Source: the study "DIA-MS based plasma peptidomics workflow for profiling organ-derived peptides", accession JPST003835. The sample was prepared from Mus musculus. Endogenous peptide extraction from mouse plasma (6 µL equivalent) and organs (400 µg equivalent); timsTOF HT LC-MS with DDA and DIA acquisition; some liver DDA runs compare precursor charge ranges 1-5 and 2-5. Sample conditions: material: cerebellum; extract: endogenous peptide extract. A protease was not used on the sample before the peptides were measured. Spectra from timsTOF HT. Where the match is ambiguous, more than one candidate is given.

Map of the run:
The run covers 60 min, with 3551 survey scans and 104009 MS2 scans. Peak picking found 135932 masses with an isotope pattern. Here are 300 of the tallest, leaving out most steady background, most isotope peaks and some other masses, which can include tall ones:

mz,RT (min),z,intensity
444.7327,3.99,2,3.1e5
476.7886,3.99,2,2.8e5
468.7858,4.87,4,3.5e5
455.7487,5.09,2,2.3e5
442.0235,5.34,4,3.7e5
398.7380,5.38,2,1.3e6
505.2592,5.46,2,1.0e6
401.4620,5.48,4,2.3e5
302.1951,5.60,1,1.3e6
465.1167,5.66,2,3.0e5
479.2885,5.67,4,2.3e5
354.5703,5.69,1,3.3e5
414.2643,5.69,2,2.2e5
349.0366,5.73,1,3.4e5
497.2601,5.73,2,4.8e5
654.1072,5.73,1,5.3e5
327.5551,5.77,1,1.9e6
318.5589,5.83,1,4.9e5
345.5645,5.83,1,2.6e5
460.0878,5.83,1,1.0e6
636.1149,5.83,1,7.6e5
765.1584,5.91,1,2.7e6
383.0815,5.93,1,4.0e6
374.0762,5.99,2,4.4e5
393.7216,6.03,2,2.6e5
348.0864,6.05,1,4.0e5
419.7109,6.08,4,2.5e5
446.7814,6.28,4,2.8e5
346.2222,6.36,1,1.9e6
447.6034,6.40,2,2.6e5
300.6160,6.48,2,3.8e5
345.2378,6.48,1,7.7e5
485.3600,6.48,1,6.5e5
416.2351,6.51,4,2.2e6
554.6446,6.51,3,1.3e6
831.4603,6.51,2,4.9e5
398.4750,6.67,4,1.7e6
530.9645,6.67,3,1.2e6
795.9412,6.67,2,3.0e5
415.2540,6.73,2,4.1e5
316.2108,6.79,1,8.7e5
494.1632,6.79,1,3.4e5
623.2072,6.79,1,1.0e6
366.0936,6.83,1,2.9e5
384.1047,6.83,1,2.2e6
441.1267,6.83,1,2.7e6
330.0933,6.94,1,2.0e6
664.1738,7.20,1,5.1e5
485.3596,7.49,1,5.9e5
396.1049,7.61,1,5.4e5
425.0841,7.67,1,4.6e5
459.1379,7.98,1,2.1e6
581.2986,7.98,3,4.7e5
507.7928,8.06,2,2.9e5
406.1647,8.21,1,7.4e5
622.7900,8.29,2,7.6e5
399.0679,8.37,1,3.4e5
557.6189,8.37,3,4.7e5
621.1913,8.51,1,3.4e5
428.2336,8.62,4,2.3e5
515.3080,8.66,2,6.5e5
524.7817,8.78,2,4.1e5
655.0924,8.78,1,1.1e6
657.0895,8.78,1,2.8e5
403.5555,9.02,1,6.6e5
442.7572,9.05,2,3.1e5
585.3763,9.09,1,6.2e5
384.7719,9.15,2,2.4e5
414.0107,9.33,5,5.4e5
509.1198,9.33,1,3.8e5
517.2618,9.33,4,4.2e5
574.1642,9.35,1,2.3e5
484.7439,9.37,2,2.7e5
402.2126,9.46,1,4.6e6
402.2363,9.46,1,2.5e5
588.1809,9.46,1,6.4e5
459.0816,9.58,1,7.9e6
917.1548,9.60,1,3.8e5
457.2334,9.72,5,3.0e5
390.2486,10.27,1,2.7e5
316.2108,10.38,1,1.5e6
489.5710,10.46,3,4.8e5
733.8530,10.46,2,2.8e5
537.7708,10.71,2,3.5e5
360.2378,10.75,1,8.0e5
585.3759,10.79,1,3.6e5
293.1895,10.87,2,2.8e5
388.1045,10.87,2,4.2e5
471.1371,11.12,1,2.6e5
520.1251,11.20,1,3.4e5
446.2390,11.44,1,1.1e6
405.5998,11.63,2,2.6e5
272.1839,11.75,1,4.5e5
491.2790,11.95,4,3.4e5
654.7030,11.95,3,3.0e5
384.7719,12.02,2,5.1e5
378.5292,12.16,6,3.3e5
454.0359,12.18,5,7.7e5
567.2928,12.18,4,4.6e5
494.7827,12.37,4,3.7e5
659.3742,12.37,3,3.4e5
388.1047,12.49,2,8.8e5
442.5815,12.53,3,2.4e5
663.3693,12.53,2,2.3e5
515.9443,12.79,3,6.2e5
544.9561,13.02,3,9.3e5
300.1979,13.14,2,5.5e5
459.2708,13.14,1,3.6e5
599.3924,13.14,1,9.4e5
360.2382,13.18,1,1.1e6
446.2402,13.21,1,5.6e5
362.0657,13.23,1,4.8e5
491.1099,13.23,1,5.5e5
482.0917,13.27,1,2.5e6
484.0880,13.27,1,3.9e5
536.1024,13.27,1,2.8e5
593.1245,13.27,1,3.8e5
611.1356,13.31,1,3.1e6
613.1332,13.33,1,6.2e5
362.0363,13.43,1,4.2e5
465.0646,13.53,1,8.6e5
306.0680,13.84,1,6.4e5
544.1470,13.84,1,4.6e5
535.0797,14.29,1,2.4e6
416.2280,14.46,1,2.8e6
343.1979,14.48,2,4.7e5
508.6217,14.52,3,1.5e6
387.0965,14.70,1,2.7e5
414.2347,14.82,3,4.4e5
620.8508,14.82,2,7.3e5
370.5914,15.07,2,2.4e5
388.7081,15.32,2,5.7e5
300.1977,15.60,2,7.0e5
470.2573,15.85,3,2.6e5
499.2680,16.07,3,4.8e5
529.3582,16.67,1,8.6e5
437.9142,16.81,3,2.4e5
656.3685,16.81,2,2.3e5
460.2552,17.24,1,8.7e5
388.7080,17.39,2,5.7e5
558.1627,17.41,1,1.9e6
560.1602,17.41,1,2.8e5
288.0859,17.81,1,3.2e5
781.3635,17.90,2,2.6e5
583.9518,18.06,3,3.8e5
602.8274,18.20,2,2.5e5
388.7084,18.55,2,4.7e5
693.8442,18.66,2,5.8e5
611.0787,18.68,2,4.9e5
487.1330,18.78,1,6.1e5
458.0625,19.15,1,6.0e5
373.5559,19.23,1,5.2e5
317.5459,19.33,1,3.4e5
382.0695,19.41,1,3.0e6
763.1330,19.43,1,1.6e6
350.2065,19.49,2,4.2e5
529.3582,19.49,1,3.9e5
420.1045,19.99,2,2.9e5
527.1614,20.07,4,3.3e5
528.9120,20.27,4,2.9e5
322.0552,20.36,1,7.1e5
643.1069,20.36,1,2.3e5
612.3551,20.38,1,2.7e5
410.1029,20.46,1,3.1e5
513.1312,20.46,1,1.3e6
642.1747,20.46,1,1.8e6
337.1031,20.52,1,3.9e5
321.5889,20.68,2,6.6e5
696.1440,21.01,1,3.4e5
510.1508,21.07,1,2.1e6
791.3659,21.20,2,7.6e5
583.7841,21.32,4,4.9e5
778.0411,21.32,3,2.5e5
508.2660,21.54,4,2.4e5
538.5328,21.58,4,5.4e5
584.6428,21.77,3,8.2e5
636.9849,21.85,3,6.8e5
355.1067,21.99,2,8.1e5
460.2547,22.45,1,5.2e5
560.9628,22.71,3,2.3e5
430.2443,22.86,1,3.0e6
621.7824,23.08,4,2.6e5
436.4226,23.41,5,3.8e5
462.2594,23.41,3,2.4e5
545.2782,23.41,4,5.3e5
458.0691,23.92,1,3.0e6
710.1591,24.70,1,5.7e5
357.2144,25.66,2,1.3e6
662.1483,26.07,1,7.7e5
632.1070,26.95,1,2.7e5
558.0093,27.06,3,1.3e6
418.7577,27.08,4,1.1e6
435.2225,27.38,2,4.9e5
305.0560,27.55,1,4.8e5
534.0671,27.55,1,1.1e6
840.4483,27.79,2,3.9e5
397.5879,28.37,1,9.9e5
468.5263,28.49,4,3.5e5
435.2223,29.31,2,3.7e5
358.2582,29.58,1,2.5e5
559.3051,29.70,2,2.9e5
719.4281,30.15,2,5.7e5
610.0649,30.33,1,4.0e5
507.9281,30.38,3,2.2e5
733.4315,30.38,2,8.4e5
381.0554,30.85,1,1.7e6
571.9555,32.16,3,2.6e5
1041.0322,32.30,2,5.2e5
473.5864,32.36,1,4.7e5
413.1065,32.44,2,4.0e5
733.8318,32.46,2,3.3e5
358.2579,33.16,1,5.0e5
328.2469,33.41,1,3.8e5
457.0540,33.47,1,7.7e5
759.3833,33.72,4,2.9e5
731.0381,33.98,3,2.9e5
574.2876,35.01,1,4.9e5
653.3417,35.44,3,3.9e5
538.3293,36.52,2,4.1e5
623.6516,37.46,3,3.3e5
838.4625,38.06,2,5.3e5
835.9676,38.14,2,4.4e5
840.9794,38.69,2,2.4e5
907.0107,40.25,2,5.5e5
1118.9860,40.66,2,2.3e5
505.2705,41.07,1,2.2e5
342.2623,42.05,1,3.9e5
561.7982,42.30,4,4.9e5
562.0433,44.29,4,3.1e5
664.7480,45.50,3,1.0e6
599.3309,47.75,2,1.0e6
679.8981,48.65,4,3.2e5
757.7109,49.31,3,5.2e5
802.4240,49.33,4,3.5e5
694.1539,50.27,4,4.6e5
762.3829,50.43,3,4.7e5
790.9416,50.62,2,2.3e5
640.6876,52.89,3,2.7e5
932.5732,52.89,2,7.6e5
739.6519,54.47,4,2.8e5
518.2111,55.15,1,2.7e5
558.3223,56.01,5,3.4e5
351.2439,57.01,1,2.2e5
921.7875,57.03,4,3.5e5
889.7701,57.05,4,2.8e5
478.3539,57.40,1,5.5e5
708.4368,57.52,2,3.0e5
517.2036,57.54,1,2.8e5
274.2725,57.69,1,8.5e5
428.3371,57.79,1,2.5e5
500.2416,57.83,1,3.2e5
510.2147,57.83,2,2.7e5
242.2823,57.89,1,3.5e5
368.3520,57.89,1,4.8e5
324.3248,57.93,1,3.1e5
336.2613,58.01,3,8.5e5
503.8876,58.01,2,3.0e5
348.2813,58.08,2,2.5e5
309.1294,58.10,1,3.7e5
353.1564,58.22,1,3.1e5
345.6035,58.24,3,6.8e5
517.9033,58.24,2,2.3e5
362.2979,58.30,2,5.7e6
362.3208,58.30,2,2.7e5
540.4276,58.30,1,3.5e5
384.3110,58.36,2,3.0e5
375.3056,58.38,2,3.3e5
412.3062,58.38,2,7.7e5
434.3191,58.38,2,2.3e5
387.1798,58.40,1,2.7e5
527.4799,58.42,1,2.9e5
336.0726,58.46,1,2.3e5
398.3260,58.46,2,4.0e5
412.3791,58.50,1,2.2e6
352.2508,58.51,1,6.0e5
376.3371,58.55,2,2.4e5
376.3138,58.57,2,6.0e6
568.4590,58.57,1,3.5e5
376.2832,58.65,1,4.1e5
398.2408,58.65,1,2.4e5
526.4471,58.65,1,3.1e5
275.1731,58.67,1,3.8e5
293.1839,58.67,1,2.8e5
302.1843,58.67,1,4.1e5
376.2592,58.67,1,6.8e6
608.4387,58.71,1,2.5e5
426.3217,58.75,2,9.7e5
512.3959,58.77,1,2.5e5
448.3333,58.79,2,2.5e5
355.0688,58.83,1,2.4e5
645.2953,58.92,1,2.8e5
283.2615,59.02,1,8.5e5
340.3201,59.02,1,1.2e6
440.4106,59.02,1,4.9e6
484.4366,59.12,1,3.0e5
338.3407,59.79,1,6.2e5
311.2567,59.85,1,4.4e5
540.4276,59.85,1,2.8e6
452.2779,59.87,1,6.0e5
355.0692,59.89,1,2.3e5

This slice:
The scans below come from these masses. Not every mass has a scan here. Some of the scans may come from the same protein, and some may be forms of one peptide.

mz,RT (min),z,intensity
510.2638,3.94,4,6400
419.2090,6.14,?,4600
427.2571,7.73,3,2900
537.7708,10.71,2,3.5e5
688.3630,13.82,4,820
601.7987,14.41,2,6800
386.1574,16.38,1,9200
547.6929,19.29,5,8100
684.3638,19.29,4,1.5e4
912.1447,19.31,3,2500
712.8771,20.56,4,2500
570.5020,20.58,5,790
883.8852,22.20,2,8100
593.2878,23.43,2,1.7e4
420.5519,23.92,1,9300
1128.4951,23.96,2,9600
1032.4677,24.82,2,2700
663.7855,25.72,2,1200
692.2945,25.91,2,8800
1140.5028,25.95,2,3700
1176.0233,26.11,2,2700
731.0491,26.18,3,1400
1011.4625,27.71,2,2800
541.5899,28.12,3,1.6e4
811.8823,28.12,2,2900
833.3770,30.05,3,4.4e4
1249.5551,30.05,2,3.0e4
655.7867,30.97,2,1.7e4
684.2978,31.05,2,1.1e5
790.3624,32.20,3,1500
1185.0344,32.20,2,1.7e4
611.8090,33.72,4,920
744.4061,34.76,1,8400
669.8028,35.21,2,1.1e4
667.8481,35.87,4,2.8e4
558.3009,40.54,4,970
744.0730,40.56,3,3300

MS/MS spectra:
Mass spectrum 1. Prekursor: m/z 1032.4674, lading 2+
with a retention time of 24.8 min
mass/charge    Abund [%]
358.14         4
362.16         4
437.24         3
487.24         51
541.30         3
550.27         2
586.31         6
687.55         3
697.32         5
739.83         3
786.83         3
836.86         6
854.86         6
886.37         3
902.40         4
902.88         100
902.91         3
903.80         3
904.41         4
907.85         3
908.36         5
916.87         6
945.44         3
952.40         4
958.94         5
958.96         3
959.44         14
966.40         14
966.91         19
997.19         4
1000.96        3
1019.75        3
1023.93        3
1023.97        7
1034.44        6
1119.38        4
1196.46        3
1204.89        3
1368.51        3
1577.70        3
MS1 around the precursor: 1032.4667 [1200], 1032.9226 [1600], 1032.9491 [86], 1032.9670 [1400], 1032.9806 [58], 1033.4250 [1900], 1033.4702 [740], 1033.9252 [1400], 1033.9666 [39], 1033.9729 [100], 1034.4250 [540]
Peak labels: 487.24 [y4], 586.31 [y5], 697.32 [y12(2+)], 1577.70 [b14], 902.40 [b16(2+)], 958.94 [b17(2+)], 966.91 [y17-H2O(2+)], 1023.97 [parent-NH3(2+)]
Peptide candidates:
1. LPSDEEGENYSKEVPEIE, 80%

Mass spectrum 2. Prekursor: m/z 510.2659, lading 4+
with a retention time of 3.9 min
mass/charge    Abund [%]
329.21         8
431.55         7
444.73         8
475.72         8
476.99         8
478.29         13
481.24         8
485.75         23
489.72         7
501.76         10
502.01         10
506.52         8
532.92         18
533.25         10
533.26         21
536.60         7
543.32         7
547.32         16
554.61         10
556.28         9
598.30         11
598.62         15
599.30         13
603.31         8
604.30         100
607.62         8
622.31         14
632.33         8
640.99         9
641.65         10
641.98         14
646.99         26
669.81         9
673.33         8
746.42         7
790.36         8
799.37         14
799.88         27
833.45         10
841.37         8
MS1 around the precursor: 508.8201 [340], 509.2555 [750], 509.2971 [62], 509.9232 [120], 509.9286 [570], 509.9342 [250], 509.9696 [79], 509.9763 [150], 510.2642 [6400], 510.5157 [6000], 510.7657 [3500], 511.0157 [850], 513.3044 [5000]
Peak labels: 547.32 [y5], 746.42 [y7], 833.45 [y8], 485.75 [y9(2+)], 622.31 [y12(2+)], 532.92 [y15(3+)], 604.30 [y17(3+)], 646.99 [y18(3+)], 329.21 [b3], 603.31 [b11(2+)], 431.55 [b12(3+)], 790.36 [y15-NH3(2+)], 673.33 [b13-H2O(2+)], 533.26 [y15(3+) isotope]
Peptide candidates:
1. VKTISHESGEHSAQGKTKN, 99%

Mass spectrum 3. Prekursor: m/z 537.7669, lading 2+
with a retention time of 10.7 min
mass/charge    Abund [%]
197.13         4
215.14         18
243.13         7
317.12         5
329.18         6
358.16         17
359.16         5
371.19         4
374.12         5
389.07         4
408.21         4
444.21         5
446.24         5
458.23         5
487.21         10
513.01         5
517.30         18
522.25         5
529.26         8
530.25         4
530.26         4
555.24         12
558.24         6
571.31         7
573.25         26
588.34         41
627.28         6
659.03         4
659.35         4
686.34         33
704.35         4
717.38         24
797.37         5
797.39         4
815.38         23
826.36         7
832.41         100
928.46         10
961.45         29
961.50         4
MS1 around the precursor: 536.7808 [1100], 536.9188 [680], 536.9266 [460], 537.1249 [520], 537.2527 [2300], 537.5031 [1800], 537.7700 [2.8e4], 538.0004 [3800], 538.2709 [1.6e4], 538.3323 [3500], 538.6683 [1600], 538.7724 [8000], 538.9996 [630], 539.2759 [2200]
Peak labels: 517.30 [y4], 588.34 [y5], 717.38 [y6], 832.41 [y7], 961.45 [y8], 243.13 [b2], 358.16 [b3], 487.21 [b4], 558.24 [b5], 686.34 [b6], 815.38 [b7], 928.46 [b8], 371.19 [y3-H2O], 571.31 [y5-NH3], 797.37 [b7-H2O], 215.14 [a2], 530.25 [a5], 529.26 [parent-NH3(2+)], 329.18 [int EAK], 374.12 [int EDE], 458.23 [int EAKE]
Peptide candidates:
1. LEDEAKELQ, 99%

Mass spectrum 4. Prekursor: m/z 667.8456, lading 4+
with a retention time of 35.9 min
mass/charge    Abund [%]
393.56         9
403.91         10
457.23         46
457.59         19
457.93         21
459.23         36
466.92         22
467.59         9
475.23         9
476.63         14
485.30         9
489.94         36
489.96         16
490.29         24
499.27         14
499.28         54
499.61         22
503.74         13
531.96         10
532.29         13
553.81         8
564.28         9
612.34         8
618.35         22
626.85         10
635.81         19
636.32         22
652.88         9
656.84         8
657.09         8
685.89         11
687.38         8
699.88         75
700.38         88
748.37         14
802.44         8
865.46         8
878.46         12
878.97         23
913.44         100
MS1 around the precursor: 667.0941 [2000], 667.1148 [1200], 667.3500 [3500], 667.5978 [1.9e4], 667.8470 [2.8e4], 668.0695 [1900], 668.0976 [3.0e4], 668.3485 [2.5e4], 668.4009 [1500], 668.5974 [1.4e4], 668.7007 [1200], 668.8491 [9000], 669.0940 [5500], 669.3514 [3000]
Peak labels: 459.23 [y4], 913.44 [y8], 457.23 [y8(2+)], 635.81 [y11(2+)], 618.35 [b11(2+)], 699.88 [b12(2+)], 466.92 [b12(3+)], 499.28 [b13(3+)], 878.46 [b15(2+)], 700.38 [b12(2+) isotope], 878.97 [b15(2+) isotope]
Peptide candidates:
1. TGKSPRKSVFFYPPYPDEIHGVF, 60%

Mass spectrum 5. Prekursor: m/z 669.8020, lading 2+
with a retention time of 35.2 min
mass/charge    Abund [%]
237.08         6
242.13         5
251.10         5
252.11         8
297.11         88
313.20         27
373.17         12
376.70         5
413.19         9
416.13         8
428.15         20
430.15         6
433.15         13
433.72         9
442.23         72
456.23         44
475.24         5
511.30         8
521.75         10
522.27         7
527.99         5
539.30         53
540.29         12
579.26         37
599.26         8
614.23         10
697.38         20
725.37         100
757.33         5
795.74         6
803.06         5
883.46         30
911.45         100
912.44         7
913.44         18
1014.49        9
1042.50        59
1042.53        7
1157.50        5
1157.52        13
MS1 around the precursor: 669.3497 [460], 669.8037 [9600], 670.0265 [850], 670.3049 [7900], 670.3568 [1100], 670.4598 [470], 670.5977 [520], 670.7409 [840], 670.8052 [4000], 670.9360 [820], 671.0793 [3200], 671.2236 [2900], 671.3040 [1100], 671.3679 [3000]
Peak labels: 297.11 [y2], 428.15 [y3], 614.23 [y4], 313.20 [b3], 539.30 [b5], 725.37 [b6], 911.45 [b7], 456.23 [b7(2+)], 1042.50 [b8], 521.75 [b8(2+)], 1157.52 [b9], 579.26 [b9(2+)], 522.27 [b5-NH3], 511.30 [a5], 697.38 [a6], 883.46 [a7], 1014.49 [a8], 373.17 [int WW], 433.15 [int WMD], 599.26 [int PEWW]
Peptide candidates:
1. VGRPEWWMDY, 99%

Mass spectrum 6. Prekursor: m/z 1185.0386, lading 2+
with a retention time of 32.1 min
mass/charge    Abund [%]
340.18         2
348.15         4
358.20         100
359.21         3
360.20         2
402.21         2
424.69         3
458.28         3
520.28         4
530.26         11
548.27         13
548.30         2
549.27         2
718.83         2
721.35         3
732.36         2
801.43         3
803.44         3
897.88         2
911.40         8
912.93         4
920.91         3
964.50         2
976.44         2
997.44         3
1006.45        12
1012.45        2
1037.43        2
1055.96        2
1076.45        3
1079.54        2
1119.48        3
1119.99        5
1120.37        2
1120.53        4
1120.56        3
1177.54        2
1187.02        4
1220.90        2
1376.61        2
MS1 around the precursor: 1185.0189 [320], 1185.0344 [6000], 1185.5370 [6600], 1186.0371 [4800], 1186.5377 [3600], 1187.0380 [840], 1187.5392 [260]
Peak labels: 358.20 [y3], 801.43 [y7], 964.50 [y8], 911.40 [y16(2+)], 348.15 [b3], 548.27 [b5], 732.36 [b7], 976.44 [b9], 1006.45 [b18(2+)], 1119.48 [b20(2+)], 1376.61 [y12-NH3], 530.26 [b5-H2O], 997.44 [b18-H2O(2+)], 1119.99 [b20(2+) isotope]
Peptide candidates:
1. FAESLPSDEEGENYSKEVPEI, 90%

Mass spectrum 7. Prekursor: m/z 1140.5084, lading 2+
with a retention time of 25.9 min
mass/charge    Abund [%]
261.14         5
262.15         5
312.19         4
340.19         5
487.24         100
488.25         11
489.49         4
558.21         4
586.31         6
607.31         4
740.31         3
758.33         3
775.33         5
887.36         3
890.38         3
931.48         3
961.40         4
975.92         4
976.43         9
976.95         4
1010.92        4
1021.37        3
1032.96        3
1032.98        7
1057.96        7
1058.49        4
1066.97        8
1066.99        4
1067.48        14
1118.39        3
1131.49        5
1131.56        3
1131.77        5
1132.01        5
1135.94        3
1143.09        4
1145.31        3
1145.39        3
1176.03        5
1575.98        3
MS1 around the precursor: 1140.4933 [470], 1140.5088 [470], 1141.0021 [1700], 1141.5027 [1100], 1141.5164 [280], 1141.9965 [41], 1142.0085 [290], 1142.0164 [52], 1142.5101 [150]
Peak labels: 261.14 [y2], 487.24 [y4], 586.31 [y5], 975.92 [y17(2+)], 758.33 [b7], 887.36 [b8], 1066.99 [b19(2+)], 1067.48 [y19-NH3(2+)], 740.31 [b7-H2O], 1057.96 [b19-H2O(2+)], 1131.49 [parent-H2O(2+)], 1132.01 [parent-NH3(2+)], 340.19 [int PEI], 558.21 [int PSDEE]
Peptide candidates:
1. ESLPSDEEGENYSKEVPEIE, 90%

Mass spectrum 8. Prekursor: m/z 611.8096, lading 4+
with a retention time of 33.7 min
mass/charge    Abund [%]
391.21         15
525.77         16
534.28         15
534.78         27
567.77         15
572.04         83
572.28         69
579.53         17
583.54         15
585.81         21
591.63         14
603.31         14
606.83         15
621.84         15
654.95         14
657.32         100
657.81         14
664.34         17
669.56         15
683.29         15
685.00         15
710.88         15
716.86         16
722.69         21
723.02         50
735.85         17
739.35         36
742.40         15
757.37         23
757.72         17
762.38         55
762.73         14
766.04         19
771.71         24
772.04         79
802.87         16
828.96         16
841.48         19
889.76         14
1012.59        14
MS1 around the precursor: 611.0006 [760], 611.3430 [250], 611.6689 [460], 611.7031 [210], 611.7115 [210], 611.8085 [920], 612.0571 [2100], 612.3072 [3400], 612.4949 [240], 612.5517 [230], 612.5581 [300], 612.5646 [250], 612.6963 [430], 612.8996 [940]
Peak labels: 534.28 [b8(2+)], 657.32 [b10(2+)], 802.87 [b12(2+)], 722.69 [b17(3+)], 771.71 [b18(3+)], 525.77 [b8-NH3(2+)], 723.02 [b17(3+) isotope]
Peptide candidates:
1. RVGRPEWWMDYQKRYGGFL, 90%

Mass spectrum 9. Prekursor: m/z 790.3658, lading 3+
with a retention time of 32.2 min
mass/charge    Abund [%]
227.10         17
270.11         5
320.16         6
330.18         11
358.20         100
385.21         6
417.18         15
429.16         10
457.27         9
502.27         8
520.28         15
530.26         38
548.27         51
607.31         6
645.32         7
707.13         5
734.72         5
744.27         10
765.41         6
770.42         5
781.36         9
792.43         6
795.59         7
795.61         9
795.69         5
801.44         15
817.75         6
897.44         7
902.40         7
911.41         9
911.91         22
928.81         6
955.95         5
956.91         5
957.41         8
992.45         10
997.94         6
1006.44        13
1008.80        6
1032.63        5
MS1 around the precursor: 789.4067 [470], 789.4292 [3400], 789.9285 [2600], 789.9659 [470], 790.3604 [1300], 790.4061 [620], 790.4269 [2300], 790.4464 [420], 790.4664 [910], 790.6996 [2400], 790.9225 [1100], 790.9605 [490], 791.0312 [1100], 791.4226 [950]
Same neutral mass as scan 6, in a different charge state and at about the same time. Recurring here: that scan's b5, b18(2+), y3, y7 and y16(2+).
Peak labels: 358.20 [y3], 457.27 [y4], 801.44 [y7], 911.41 [y16(2+)], 548.27 [b5], 645.32 [b6], 956.91 [b17(2+)], 1006.44 [b18(2+)], 902.40 [y16-H2O(2+)], 417.18 [b4-H2O], 530.26 [b5-H2O], 997.94 [b18-NH3(2+)], 320.16 [a3], 520.28 [a5], 227.10 [int PE], 385.21 [int SLPS], 429.16 [int PSDE], 957.41 [b17(2+) isotope]
Peptide candidates:
1. FAESLPSDEEGENYSKEVPEI, 90%

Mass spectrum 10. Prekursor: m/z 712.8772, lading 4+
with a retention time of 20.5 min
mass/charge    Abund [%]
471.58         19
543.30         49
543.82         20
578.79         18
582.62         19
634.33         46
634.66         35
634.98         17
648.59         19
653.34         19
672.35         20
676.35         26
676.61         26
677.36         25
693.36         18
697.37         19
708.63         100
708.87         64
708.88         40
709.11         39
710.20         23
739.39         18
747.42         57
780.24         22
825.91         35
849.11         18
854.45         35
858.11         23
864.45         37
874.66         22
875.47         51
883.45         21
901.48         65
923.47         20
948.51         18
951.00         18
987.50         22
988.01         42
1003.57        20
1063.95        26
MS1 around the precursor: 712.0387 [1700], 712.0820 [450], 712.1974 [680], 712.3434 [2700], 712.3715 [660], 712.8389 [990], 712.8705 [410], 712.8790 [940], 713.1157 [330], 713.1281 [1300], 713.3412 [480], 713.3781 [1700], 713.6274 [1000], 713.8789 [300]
Peak labels: 634.33 [y5], 747.42 [y6], 875.47 [y7], 1003.57 [y8], 825.91 [y14(2+)], 951.00 [y16(2+)], 948.51 [b8], 543.30 [b9(2+)], 923.47 [b16(2+)], 987.50 [b17(2+)], 901.48 [b23(3+)], 708.63 [parent-NH3(4+)], 708.88 [parent-NH3(4+) isotope], 988.01 [b17(2+) isotope]
Peptide candidates:
1. NALRYTTKHLNDETTSKQIRSMLQ, 90%

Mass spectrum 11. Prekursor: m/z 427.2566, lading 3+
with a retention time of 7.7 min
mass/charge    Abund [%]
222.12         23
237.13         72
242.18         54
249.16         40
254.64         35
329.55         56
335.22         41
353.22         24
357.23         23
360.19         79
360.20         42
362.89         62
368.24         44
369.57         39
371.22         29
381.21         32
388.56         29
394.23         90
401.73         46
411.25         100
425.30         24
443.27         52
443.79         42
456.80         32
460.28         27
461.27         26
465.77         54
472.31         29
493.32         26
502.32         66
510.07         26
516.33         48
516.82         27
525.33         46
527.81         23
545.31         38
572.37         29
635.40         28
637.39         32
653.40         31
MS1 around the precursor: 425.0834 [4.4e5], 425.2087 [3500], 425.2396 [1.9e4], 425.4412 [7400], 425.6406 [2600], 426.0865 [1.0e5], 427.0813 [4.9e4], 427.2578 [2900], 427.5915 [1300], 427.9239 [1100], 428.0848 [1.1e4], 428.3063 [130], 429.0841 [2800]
Peak labels: 360.19 [y3], 545.31 [y5], 401.73 [y7(2+)], 465.77 [y8(2+)], 394.23 [y10(3+)], 237.13 [b2]
Peptide candidates:
1. VHLKEKGKPLM, 98%

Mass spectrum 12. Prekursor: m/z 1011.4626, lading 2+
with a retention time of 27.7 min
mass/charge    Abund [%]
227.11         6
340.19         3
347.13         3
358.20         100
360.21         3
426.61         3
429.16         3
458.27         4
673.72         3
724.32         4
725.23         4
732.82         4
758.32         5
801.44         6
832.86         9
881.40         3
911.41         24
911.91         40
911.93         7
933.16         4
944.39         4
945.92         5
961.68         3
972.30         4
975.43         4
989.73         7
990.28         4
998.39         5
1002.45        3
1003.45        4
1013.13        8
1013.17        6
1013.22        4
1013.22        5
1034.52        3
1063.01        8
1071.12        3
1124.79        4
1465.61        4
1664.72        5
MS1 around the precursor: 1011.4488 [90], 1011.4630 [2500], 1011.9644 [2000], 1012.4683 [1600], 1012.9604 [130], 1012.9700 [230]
Compared with scan 6, this peptide measures about 347.15 Da lighter. The peaks in common include scan 6's y3, y7 and y16(2+). Shifted by that mass, divided by the ion's charge: that scan's b18(2+) to 832.86 (b15(2+) here), b20(2+) to 945.92 (b17(2+) here).
Peak labels: 358.20 [y3], 801.44 [y7], 911.41 [y16(2+)], 758.32 [b7], 944.39 [b9], 1664.72 [b15], 832.86 [b15(2+)], 881.40 [b16(2+)], 945.92 [b17(2+)], 340.19 [y3-H2O], 1002.45 [parent-H2O(2+)], 429.16 [int PSDE], 911.91 [y16(2+) isotope]
Peptide candidates:
1. SLPSDEEGENYSKEVPEI, 90%

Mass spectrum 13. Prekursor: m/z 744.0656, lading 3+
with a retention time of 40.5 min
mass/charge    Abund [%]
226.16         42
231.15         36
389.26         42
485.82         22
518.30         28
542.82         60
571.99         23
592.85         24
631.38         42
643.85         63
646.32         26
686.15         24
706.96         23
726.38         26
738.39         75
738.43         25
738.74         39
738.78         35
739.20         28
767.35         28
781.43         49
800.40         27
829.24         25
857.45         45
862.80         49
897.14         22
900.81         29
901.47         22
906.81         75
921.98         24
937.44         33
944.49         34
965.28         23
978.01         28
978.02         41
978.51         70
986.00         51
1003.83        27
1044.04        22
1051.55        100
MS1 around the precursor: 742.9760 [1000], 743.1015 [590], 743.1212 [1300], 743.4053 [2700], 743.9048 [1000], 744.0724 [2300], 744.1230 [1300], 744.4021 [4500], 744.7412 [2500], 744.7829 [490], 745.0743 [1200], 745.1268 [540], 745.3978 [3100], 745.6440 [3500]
Peak labels: 781.43 [y6], 944.49 [y7], 800.40 [y13(2+)], 978.01 [y16(2+)], 1051.55 [y17(2+)], 389.26 [b3], 518.30 [b4], 631.38 [b5], 542.82 [b9(2+)], 643.85 [b11(2+)], 986.00 [b16(2+)], 738.39 [parent-NH3(3+)]
Peptide candidates:
1. KFLELLPKDSDYYNMLLK, 99%

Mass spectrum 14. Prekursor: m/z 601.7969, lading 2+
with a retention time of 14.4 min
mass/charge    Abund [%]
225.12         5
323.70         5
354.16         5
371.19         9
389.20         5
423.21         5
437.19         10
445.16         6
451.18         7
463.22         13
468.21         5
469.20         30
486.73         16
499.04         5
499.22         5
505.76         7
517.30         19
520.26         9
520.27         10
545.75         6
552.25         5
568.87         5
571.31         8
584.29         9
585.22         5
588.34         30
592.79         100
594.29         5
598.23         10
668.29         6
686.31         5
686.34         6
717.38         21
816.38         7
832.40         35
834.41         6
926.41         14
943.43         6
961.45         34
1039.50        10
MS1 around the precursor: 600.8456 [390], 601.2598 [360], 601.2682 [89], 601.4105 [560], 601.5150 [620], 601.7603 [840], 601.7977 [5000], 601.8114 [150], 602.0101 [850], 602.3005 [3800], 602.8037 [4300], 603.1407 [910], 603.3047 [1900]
Compared with scan 3, this peptide measures about 128.06 Da heavier. The peaks in common include scan 3's y4, y5, y6, y7 and y8. Moved by the same mass: scan 3's b2 to 371.19 (b3 here), b5 to 686.31 (b6 here), b7 to 943.43 (b8 here).
Peak labels: 389.20 [y3], 517.30 [y4], 588.34 [y5], 717.38 [y6], 832.40 [y7], 961.45 [y8], 371.19 [b3], 686.31 [b6], 943.43 [b8], 571.31 [y5-NH3], 354.16 [b3-NH3], 468.21 [b4-H2O], 469.20 [b4-NH3], 598.23 [b5-NH3], 668.29 [b6-H2O], 926.41 [b8-NH3], 463.22 [b8-H2O(2+)], 1039.50 [b9-NH3], 520.26 [b9-NH3(2+)], 592.79 [parent-H2O(2+)], 445.16 [int EDEA]
Peptide candidates:
1. QLEDEAKELQ, 99%

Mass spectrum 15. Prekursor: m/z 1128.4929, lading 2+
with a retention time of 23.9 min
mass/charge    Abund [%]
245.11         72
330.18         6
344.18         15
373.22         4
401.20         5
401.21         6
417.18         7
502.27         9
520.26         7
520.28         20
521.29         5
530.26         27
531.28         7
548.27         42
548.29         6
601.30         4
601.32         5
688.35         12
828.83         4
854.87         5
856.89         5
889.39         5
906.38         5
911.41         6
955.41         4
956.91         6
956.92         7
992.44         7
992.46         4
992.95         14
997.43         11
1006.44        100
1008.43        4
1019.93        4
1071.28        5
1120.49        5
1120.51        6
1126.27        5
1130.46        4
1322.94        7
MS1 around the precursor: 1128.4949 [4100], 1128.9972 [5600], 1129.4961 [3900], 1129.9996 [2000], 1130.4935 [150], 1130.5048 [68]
Compared with scan 6, the neutral mass is about 113.09 Da lighter. Shared peaks include scan 6's b5 and b18(2+). Moved by the same mass, divided by the ion's charge: scan 6's y3 to 245.11 (y2 here), y7 to 688.35 (y6 here), y16(2+) to 854.87 (y15(2+) here).
Peak labels: 245.11 [y2], 344.18 [y3], 601.32 [y5], 688.35 [y6], 854.87 [y15(2+)], 911.41 [y16(2+)], 548.27 [b5], 956.91 [b17(2+)], 1006.44 [b18(2+)], 417.18 [b4-H2O], 530.26 [b5-H2O], 997.43 [b18-H2O(2+)], 401.20 [int AESL]
Peptide candidates:
1. FAESLPSDEEGENYSKEVPE, 90%

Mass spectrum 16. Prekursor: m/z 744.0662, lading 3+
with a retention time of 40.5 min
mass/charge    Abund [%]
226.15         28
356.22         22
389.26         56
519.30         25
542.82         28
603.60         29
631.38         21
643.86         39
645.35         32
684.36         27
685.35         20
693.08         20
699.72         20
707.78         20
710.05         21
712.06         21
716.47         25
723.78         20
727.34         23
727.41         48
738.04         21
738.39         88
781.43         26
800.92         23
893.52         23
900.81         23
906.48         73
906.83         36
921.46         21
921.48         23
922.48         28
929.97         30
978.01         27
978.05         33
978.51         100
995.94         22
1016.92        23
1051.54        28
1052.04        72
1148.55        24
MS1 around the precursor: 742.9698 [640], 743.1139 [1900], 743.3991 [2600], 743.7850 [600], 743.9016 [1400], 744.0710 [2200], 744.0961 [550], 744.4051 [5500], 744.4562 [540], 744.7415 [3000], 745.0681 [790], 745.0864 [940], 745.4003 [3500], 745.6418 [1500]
Same precursor as scan 13 and at about the same time. The peaks in common include that scan's b3, b5, b9(2+), b11(2+), y6, y16(2+) and y17(2+).
Peak labels: 781.43 [y6], 921.48 [y15(2+)], 978.01 [y16(2+)], 1051.54 [y17(2+)], 389.26 [b3], 631.38 [b5], 542.82 [b9(2+)], 643.86 [b11(2+)], 738.39 [parent-NH3(3+)], 356.22 [int LEL]
Peptide candidates:
1. KFLELLPKDSDYYNMLLK, 90%

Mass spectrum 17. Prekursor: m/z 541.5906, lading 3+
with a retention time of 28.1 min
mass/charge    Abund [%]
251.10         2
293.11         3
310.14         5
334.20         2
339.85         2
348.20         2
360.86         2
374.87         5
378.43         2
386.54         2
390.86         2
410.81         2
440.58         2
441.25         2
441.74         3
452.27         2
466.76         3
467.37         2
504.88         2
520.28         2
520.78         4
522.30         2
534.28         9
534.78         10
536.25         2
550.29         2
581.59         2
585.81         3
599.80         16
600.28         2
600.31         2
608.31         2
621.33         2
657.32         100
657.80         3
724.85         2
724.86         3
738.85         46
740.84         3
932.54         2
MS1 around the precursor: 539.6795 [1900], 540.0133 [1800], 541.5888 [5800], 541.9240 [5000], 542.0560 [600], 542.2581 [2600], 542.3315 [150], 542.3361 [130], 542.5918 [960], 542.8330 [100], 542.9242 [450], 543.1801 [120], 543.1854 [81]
Peak labels: 310.14 [y2], 348.20 [b6(2+)], 441.25 [b7(2+)], 534.28 [b8(2+)], 599.80 [b9(2+)], 657.32 [b10(2+)], 738.85 [b11(2+)], 293.11 [y2-NH3], 452.27 [b4-NH3], 534.78 [b8(2+) isotope]
Peptide candidates:
1. RVGRPEWWMDYQ, 99%

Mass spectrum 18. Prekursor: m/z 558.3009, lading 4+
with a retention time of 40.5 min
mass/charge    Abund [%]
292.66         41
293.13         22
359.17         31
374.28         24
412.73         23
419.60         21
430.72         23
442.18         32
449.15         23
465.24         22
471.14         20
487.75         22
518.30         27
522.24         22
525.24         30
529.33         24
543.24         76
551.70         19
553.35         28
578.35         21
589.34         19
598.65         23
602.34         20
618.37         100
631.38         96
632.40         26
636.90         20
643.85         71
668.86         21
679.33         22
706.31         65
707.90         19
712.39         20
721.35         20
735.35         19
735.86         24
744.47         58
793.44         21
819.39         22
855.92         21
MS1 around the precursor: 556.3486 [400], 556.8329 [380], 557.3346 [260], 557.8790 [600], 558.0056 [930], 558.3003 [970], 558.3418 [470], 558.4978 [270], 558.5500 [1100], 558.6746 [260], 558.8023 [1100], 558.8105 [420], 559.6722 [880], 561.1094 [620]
The same neutral mass as scan 13, at another charge and at about the same time. The peaks in common include scan 13's b4, b5 and b11(2+).
Peak labels: 618.37 [y5], 518.30 [b4], 631.38 [b5], 744.47 [b6], 643.85 [b11(2+)], 735.35 [y12-NH3(2+)], 522.24 [int YNML], 543.24 [int PKDSD], 706.31 [int PKDSDY], 735.86 [y12-NH3(2+) isotope]
Peptide candidates:
1. KFLELLPKDSDYYNMLLK, 90%

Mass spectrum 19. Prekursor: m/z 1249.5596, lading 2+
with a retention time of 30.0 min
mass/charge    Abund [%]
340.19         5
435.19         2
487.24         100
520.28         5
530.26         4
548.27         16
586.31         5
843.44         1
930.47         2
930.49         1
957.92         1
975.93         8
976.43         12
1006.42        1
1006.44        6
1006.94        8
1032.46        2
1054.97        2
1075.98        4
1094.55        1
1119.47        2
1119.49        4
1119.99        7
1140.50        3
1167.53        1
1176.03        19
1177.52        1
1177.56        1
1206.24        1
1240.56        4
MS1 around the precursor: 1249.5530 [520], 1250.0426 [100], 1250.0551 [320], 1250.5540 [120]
Compared with scan 9, this peptide measures about 129.03 Da heavier. The peaks in common include that scan's b5 and b18(2+). Moved by the same mass, divided by the ion's charge: that scan's y4 to 586.31 (y5 here), y7 to 930.47 (y8 here), y16(2+) to 975.93 (y17(2+) here).
Peak labels: 487.24 [y4], 586.31 [y5], 843.44 [y7], 930.47 [y8], 975.93 [y17(2+)], 1032.46 [y18(2+)], 1075.98 [y19(2+)], 1140.50 [y20(2+)], 435.19 [b4], 548.27 [b5], 976.43 [b9], 1006.44 [b18(2+)], 1054.97 [b19(2+)], 1119.49 [b20(2+)], 1176.03 [b21(2+)], 530.26 [b5-H2O], 1167.53 [b21-NH3(2+)], 520.28 [a5], 1240.56 [parent-H2O(2+)], 340.19 [int PEI], 1006.94 [b18(2+) isotope], 1119.99 [b20(2+) isotope]
Peptide candidates:
1. FAESLPSDEEGENYSKEVPEIE, 99%

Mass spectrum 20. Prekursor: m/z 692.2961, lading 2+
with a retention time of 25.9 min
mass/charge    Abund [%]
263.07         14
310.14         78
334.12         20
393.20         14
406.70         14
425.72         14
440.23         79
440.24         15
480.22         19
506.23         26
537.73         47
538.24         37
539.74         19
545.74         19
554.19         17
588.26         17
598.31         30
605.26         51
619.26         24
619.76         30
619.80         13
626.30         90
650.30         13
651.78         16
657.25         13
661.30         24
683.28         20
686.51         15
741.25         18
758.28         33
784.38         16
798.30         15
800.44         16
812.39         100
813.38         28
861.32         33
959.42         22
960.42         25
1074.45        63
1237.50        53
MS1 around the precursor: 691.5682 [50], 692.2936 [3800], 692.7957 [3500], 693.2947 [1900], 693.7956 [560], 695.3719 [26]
Relative to scan 17, this peptide measures about 239.17 Da lighter. The peaks in common include that scan's y2. Moved by the same mass, divided by the ion's charge: that scan's b9(2+) to 480.22 (b7(2+) here), b10(2+) to 537.73 (b8(2+) here), b11(2+) to 619.26 (b9(2+) here).
Peak labels: 310.14 [y2], 758.28 [y5], 440.23 [b4], 626.30 [b5], 812.39 [b6], 406.70 [b6(2+)], 959.42 [b7], 480.22 [b7(2+)], 1074.45 [b8], 537.73 [b8(2+)], 1237.50 [b9], 619.26 [b9(2+)], 554.19 [y4-H2O], 741.25 [y5-NH3], 598.31 [a5], 683.28 [parent-H2O(2+)], 263.07 [int M(+15.99)D], 334.12 [int WM(+15.99)], 861.32 [int PEWWM(+15.99)D], 619.76 [b9(2+) isotope], 960.42 [b7 isotope]
Peptide candidates:
1. GRPEWWM(+15.99)DYQ, 99%

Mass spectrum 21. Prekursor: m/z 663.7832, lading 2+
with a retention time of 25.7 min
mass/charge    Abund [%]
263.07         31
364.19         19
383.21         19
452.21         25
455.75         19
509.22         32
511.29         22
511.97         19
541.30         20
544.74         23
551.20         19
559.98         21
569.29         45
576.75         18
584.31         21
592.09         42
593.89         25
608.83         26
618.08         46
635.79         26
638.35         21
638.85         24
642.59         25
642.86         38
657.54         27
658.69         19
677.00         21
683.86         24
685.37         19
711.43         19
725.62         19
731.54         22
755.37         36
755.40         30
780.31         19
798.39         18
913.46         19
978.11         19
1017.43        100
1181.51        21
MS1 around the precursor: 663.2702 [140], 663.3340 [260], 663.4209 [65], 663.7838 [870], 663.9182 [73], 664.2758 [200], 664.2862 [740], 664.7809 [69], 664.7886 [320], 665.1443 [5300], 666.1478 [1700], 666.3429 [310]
Compared with scan 20, the neutral mass is about 57.03 Da lighter. Shifted by that mass, divided by the ion's charge: scan 20's b4 to 383.21 (b3 here), b5 to 569.29 (b4 here), b6 to 755.37 (b5 here), b8 to 1017.43 (b7 here), b8(2+) to 509.22 (b7(2+) here).
Peak labels: 383.21 [b3], 569.29 [b4], 755.37 [b5], 1017.43 [b7], 509.22 [b7(2+)]
Peptide candidates:
1. RPEWWM(+15.99)DYQ, 95%

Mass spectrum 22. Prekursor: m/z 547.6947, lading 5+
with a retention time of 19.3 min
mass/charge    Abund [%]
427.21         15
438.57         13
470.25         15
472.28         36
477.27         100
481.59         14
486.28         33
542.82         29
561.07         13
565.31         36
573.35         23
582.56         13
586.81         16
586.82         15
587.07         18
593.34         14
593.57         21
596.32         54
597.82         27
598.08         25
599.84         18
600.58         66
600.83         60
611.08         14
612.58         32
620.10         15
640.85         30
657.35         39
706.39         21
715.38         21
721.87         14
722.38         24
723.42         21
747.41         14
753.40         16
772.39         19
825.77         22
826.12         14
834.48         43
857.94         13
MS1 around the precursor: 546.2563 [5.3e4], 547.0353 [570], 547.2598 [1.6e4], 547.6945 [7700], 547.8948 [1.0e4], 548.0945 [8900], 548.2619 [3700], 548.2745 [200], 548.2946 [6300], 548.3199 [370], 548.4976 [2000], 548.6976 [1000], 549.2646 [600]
Relative to scan 10, this peptide measures about 114.04 Da lighter. Recurring here: that scan's y6. Moved by the same mass, divided by the ion's charge: that scan's b8 to 834.48 (b7 here), b9(2+) to 486.28 (b8(2+) here).
Peak labels: 747.41 [y6], 596.32 [y10(2+)], 706.39 [b6], 834.48 [b7], 486.28 [b8(2+)], 542.82 [b9(2+)], 599.84 [b10(2+)], 657.35 [b11(2+)], 438.57 [b11(3+)], 721.87 [b12(2+)], 481.59 [b12(3+)], 772.39 [b13(2+)], 825.77 [b21(3+)], 477.27 [b8-H2O(2+)], 857.94 [b15-NH3(2+)]
Peptide candidates:
1. ALRYTTKHLNDETTSKQIRSMLQ, 90%

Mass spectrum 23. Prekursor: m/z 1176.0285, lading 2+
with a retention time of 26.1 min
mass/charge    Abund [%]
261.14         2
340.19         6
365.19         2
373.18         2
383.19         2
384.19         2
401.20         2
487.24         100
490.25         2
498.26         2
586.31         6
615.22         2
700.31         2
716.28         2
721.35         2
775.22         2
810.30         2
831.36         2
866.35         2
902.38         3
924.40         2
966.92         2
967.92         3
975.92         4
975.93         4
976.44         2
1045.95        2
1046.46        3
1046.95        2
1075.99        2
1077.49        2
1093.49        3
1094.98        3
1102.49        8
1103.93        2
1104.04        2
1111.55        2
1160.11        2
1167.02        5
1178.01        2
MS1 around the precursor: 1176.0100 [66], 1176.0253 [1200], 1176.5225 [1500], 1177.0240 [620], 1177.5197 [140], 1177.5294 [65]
Relative to scan 7, this peptide measures about 71.04 Da heavier. Shared peaks include scan 7's y4, y5 and y17(2+). Moved by the same mass, divided by the ion's charge: scan 7's b19(2+) to 1102.49 (b20(2+) here).
Peak labels: 487.24 [y4], 586.31 [y5], 975.93 [y17(2+)], 1075.99 [y19(2+)], 401.20 [b4], 498.26 [b5], 700.31 [b7], 1045.95 [b19(2+)], 1102.49 [b20(2+)], 966.92 [y17-H2O(2+)], 383.19 [b4-H2O], 1093.49 [b20-H2O(2+)], 1167.02 [parent-H2O(2+)], 340.19 [int PEI], 615.22 [int PSDEEG], 1046.46 [b19(2+) isotope]
Peptide candidates:
1. AESLPSDEEGENYSKEVPEIE, 90%

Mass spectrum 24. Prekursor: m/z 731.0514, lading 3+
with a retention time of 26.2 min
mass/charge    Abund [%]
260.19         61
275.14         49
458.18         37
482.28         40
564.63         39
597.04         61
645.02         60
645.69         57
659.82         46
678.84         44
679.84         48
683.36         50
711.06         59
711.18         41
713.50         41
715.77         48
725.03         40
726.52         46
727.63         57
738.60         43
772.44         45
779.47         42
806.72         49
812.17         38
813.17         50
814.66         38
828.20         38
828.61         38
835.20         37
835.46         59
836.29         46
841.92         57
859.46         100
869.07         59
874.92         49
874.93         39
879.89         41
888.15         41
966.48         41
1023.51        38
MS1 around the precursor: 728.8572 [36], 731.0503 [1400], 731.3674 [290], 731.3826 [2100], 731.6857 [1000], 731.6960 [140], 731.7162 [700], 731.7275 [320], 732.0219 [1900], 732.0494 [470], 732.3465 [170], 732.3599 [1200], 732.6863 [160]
Peak labels: 260.19 [y2], 835.46 [y7], 482.28 [y8(2+)], 859.46 [y14(2+)], 645.02 [y16(3+)], 683.36 [y17(3+)], 678.84 [b11(2+)], 966.48 [b16(2+)], 725.03 [parent-H2O(3+)]
Peptide candidates:
1. (+42.01)-TDSKYFTTNKKGEIFELK, 60%

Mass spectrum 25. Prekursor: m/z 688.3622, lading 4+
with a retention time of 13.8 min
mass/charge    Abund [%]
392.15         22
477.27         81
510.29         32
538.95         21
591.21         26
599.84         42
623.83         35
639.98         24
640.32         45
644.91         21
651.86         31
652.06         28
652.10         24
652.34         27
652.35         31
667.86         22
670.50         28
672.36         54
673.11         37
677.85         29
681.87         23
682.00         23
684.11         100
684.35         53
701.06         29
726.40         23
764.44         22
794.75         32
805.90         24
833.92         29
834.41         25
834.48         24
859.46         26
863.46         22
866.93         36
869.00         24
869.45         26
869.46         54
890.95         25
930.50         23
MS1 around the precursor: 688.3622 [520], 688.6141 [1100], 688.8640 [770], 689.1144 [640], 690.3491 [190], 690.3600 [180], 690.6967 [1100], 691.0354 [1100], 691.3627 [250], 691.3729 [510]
Peak labels: 510.29 [y8(2+)], 833.92 [y14(2+)], 834.48 [b7], 599.84 [b10(2+)], 930.50 [b16(2+)], 477.27 [b8-H2O(2+)], 684.11 [parent-NH3(4+)], 684.35 [parent-NH3(4+) isotope]
Peptide candidates:
1. ALRYTTKHLNDETTSKQIRSM(+15.99)LQ, 60%

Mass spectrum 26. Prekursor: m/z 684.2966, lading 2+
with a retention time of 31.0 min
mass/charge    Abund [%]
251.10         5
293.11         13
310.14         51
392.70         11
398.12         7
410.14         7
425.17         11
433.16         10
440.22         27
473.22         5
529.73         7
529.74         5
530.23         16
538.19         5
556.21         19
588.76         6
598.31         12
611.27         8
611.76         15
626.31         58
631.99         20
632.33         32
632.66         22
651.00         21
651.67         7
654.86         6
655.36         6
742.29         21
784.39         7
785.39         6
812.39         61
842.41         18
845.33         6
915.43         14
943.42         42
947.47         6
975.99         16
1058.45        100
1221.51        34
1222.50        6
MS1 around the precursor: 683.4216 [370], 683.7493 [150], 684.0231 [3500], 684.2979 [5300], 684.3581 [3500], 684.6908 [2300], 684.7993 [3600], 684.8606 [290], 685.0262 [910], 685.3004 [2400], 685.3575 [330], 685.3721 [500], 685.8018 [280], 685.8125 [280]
Against scan 20, the neutral mass is about 16.00 Da lighter. The peaks in common include scan 20's b4, b5, b6 and y2. Shifted by that mass, divided by the ion's charge: that scan's b7 to 943.42, b8 to 1058.45, b8(2+) to 529.73, b9 to 1221.51, b9(2+) to 611.27.
Peak labels: 310.14 [y2], 425.17 [y3], 556.21 [y4], 742.29 [y5], 440.22 [b4], 626.31 [b5], 812.39 [b6], 943.42 [b7], 1058.45 [b8], 529.73 [b8(2+)], 1221.51 [b9], 611.27 [b9(2+)], 293.11 [y2-NH3], 538.19 [y4-H2O], 598.31 [a5], 784.39 [a6], 915.43 [a7], 410.14 [int MDY], 845.33 [int PEWWMD]
Peptide candidates:
1. GRPEWWMDYQ, 99%

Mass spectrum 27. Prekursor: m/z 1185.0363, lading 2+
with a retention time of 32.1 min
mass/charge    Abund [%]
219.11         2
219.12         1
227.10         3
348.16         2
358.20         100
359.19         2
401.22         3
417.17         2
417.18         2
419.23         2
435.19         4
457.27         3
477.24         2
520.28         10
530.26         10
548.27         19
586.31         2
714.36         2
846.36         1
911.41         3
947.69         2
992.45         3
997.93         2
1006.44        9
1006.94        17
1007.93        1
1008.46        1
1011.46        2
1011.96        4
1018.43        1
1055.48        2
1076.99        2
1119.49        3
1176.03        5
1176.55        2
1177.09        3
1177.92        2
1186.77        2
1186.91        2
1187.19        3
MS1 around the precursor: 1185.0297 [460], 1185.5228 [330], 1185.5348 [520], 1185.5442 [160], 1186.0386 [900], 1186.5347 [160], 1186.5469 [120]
Same precursor as scan 6 and at about the same time. Shared peaks include scan 6's b3, b5, b18(2+), b20(2+), y3 and y16(2+).
Peak labels: 358.20 [y3], 457.27 [y4], 586.31 [y5], 911.41 [y16(2+)], 1011.46 [y18(2+)], 219.11 [b2], 348.16 [b3], 435.19 [b4], 548.27 [b5], 1006.44 [b18(2+)], 1119.49 [b20(2+)], 417.17 [b4-H2O], 530.26 [b5-H2O], 997.93 [b18-NH3(2+)], 520.28 [a5], 1176.03 [parent-H2O(2+)], 227.10 [int PE], 1006.94 [b18(2+) isotope], 1011.96 [y18(2+) isotope]
Peptide candidates:
1. FAESLPSDEEGENYSKEVPEI, 90%

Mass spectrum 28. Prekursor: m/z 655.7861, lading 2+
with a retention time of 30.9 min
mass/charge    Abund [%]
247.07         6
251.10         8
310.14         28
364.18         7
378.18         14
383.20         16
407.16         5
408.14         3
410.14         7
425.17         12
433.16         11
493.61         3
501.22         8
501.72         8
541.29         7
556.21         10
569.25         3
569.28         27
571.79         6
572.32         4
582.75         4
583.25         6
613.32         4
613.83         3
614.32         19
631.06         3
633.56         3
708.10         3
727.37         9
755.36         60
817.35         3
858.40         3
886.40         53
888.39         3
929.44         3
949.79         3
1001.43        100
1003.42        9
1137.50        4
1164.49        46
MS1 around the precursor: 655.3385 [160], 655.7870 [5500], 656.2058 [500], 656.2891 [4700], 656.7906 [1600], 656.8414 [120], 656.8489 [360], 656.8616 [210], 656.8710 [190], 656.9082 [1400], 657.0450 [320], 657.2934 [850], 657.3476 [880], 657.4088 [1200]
Relative to scan 21, this peptide measures about 15.99 Da lighter. The peaks in common include that scan's b3, b4 and b5. Moved by the same mass, divided by the ion's charge: scan 21's b7 to 1001.43, b7(2+) to 501.22.
Peak labels: 310.14 [y2], 425.17 [y3], 556.21 [y4], 383.20 [b3], 569.28 [b4], 755.36 [b5], 378.18 [b5(2+)], 886.40 [b6], 1001.43 [b7], 501.22 [b7(2+)], 1164.49 [b8], 582.75 [b8(2+)], 407.16 [y3-H2O], 408.14 [y3-NH3], 541.29 [a4], 727.37 [a5], 247.07 [int MD], 410.14 [int MDY], 433.16 [int WMD], 583.25 [b8(2+) isotope]
Peptide candidates:
1. RPEWWMDYQ, 99%

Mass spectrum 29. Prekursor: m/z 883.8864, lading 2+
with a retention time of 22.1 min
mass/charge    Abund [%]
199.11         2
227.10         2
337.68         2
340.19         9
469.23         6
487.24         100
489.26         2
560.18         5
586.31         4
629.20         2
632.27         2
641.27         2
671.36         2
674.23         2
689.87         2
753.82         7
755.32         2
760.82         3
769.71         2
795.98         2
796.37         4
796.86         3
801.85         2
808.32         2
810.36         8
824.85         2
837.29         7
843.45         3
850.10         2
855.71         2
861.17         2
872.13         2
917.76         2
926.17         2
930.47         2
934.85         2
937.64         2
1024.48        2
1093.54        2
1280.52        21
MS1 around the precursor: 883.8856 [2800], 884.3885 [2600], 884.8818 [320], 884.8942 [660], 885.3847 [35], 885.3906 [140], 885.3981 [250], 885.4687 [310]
Against scan 7, the neutral mass is about 513.24 Da lighter. Shared peaks include scan 7's y4 and y5. Shifted by that mass, divided by the ion's charge: that scan's b19(2+) to 810.36 (b14(2+) here).
Peak labels: 487.24 [y4], 586.31 [y5], 843.45 [y7], 930.47 [y8], 1093.54 [y9], 560.18 [b5], 674.23 [b6], 837.29 [b7], 1280.52 [b11], 753.82 [b13(2+)], 810.36 [b14(2+)], 469.23 [y4-H2O], 801.85 [b14-NH3(2+)], 340.19 [int PEI]
Peptide candidates:
1. DEEGENYSKEVPEIE, 99%

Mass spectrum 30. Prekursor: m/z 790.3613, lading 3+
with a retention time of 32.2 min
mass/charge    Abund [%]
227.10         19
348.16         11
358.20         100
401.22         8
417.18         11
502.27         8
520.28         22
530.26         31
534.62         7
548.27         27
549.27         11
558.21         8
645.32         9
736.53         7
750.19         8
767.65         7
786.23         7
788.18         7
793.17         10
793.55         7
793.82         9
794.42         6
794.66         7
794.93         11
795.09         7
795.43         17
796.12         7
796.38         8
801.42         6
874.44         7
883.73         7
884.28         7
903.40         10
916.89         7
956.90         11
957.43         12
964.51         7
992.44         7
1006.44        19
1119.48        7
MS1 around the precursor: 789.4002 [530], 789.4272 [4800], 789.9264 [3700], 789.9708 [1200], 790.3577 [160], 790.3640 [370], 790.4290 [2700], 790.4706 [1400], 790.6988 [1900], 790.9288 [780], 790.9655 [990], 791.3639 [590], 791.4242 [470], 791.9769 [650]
Same neutral mass as scan 6, in a different charge state and at about the same time. Recurring here: scan 6's b3, b5, b18(2+), b20(2+), y3 and y8.
Peak labels: 358.20 [y3], 401.22 [y7(2+)], 964.51 [y8], 348.16 [b3], 548.27 [b5], 645.32 [b6], 956.90 [b17(2+)], 1006.44 [b18(2+)], 1119.48 [b20(2+)], 417.18 [b4-H2O], 530.26 [b5-H2O], 520.28 [a5], 227.10 [int PE]
Peptide candidates:
1. FAESLPSDEEGENYSKEVPEI, 90%

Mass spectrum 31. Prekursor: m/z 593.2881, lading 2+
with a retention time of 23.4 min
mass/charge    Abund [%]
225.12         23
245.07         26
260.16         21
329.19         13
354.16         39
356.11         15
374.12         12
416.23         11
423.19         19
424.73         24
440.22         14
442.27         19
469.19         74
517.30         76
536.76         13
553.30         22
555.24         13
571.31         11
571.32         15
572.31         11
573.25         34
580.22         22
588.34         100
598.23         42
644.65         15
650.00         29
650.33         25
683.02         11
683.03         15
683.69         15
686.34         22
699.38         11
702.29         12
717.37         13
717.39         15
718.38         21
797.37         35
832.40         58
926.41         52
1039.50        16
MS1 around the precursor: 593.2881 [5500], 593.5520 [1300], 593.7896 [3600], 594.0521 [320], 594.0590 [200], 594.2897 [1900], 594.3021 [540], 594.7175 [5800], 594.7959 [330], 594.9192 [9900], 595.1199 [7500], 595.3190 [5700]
Against scan 14, this peptide measures about 17.02 Da lighter. The peaks in common include that scan's y4, y5, y6 and y7. Moved by the same mass: scan 14's b3 to 354.16, b8 to 926.41.
Peak labels: 260.16 [y2], 517.30 [y4], 588.34 [y5], 717.37 [y6], 832.40 [y7], 225.12 [b2], 354.16 [b3], 469.19 [b4], 598.23 [b5], 797.37 [b7], 926.41 [b8], 1039.50 [b9], 571.31 [y5-NH3], 580.22 [b5-H2O], 245.07 [int ED], 356.11 [int EDE-H2O], 374.12 [int EDE], 442.27 [int AKEL]
Peptide candidates:
1. (-17.03)-QLEDEAKELQ, 99%

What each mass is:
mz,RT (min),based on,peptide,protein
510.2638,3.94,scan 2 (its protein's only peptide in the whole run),VKTISHESGEHSAQGKTKN,Emcn (rests on one peptide)
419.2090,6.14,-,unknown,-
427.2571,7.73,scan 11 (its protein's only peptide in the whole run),VHLKEKGKPLM,Me2 (rests on one peptide)
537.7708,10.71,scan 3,LEDEAKELQ,Penk
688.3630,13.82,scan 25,ALRYTTKHLNDETTSKQIRSM(+15.99)LQ (uncertain),"Cyrib, if the peptide is right"
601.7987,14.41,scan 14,QLEDEAKELQ,Penk
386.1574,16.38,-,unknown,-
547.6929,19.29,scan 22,ALRYTTKHLNDETTSKQIRSMLQ,Cyrib
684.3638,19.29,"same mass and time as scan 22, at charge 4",ALRYTTKHLNDETTSKQIRSMLQ,Cyrib
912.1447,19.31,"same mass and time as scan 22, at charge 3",ALRYTTKHLNDETTSKQIRSMLQ,Cyrib
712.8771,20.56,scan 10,NALRYTTKHLNDETTSKQIRSMLQ,Cyrib
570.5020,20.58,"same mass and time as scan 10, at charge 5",NALRYTTKHLNDETTSKQIRSMLQ,Cyrib
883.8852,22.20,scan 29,DEEGENYSKEVPEIE,Penk
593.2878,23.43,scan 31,(-17.03)-QLEDEAKELQ,Penk
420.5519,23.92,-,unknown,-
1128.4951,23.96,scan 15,FAESLPSDEEGENYSKEVPE,Penk
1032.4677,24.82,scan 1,LPSDEEGENYSKEVPEIE (uncertain),"Penk, if the peptide is right"
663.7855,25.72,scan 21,RPEWWM(+15.99)DYQ,Penk
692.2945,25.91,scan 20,GRPEWWM(+15.99)DYQ,Penk
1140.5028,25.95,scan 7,ESLPSDEEGENYSKEVPEIE,Penk
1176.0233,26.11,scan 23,AESLPSDEEGENYSKEVPEIE,Penk
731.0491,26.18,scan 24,(+42.01)-TDSKYFTTNKKGEIFELK (uncertain),"Ap2b1, if the peptide is right"
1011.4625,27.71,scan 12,SLPSDEEGENYSKEVPEI,Penk
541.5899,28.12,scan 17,RVGRPEWWMDYQ,Penk
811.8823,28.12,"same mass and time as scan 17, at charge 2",RVGRPEWWMDYQ,Penk
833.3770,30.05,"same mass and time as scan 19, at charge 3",FAESLPSDEEGENYSKEVPEIE,Penk
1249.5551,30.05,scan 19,FAESLPSDEEGENYSKEVPEIE,Penk
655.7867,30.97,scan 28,RPEWWMDYQ,Penk
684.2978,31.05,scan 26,GRPEWWMDYQ,Penk
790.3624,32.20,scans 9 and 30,FAESLPSDEEGENYSKEVPEI,Penk
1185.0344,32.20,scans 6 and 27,FAESLPSDEEGENYSKEVPEI,Penk
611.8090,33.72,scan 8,RVGRPEWWMDYQKRYGGFL,Penk
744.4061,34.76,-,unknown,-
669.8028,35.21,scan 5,VGRPEWWMDY,Penk
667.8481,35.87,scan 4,TGKSPRKSVFFYPPYPDEIHGVF (uncertain),"Arsa, if the peptide is right"
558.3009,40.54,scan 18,KFLELLPKDSDYYNMLLK,Ap2b1
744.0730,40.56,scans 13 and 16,KFLELLPKDSDYYNMLLK,Ap2b1

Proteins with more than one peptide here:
- Scans 3, 5, 6, 7, 8, 9, 12, 14, 15, 17, 19, 20, 21, 23, 26, 27, 28, 29, 30 and 31: 14 peptides of Proenkephalin-A (Penk, P22005). These scans cover residues 199-208, 217-235 and 238-259 of its 268 residues. Scan 1 may belong here too.
- Scans 10 and 22: 2 peptides of CYFIP-related Rac1 interactor B (Cyrib, Q921M7). These scans cover residues 301-324 of its 324 residues. Scan 25 may belong here too.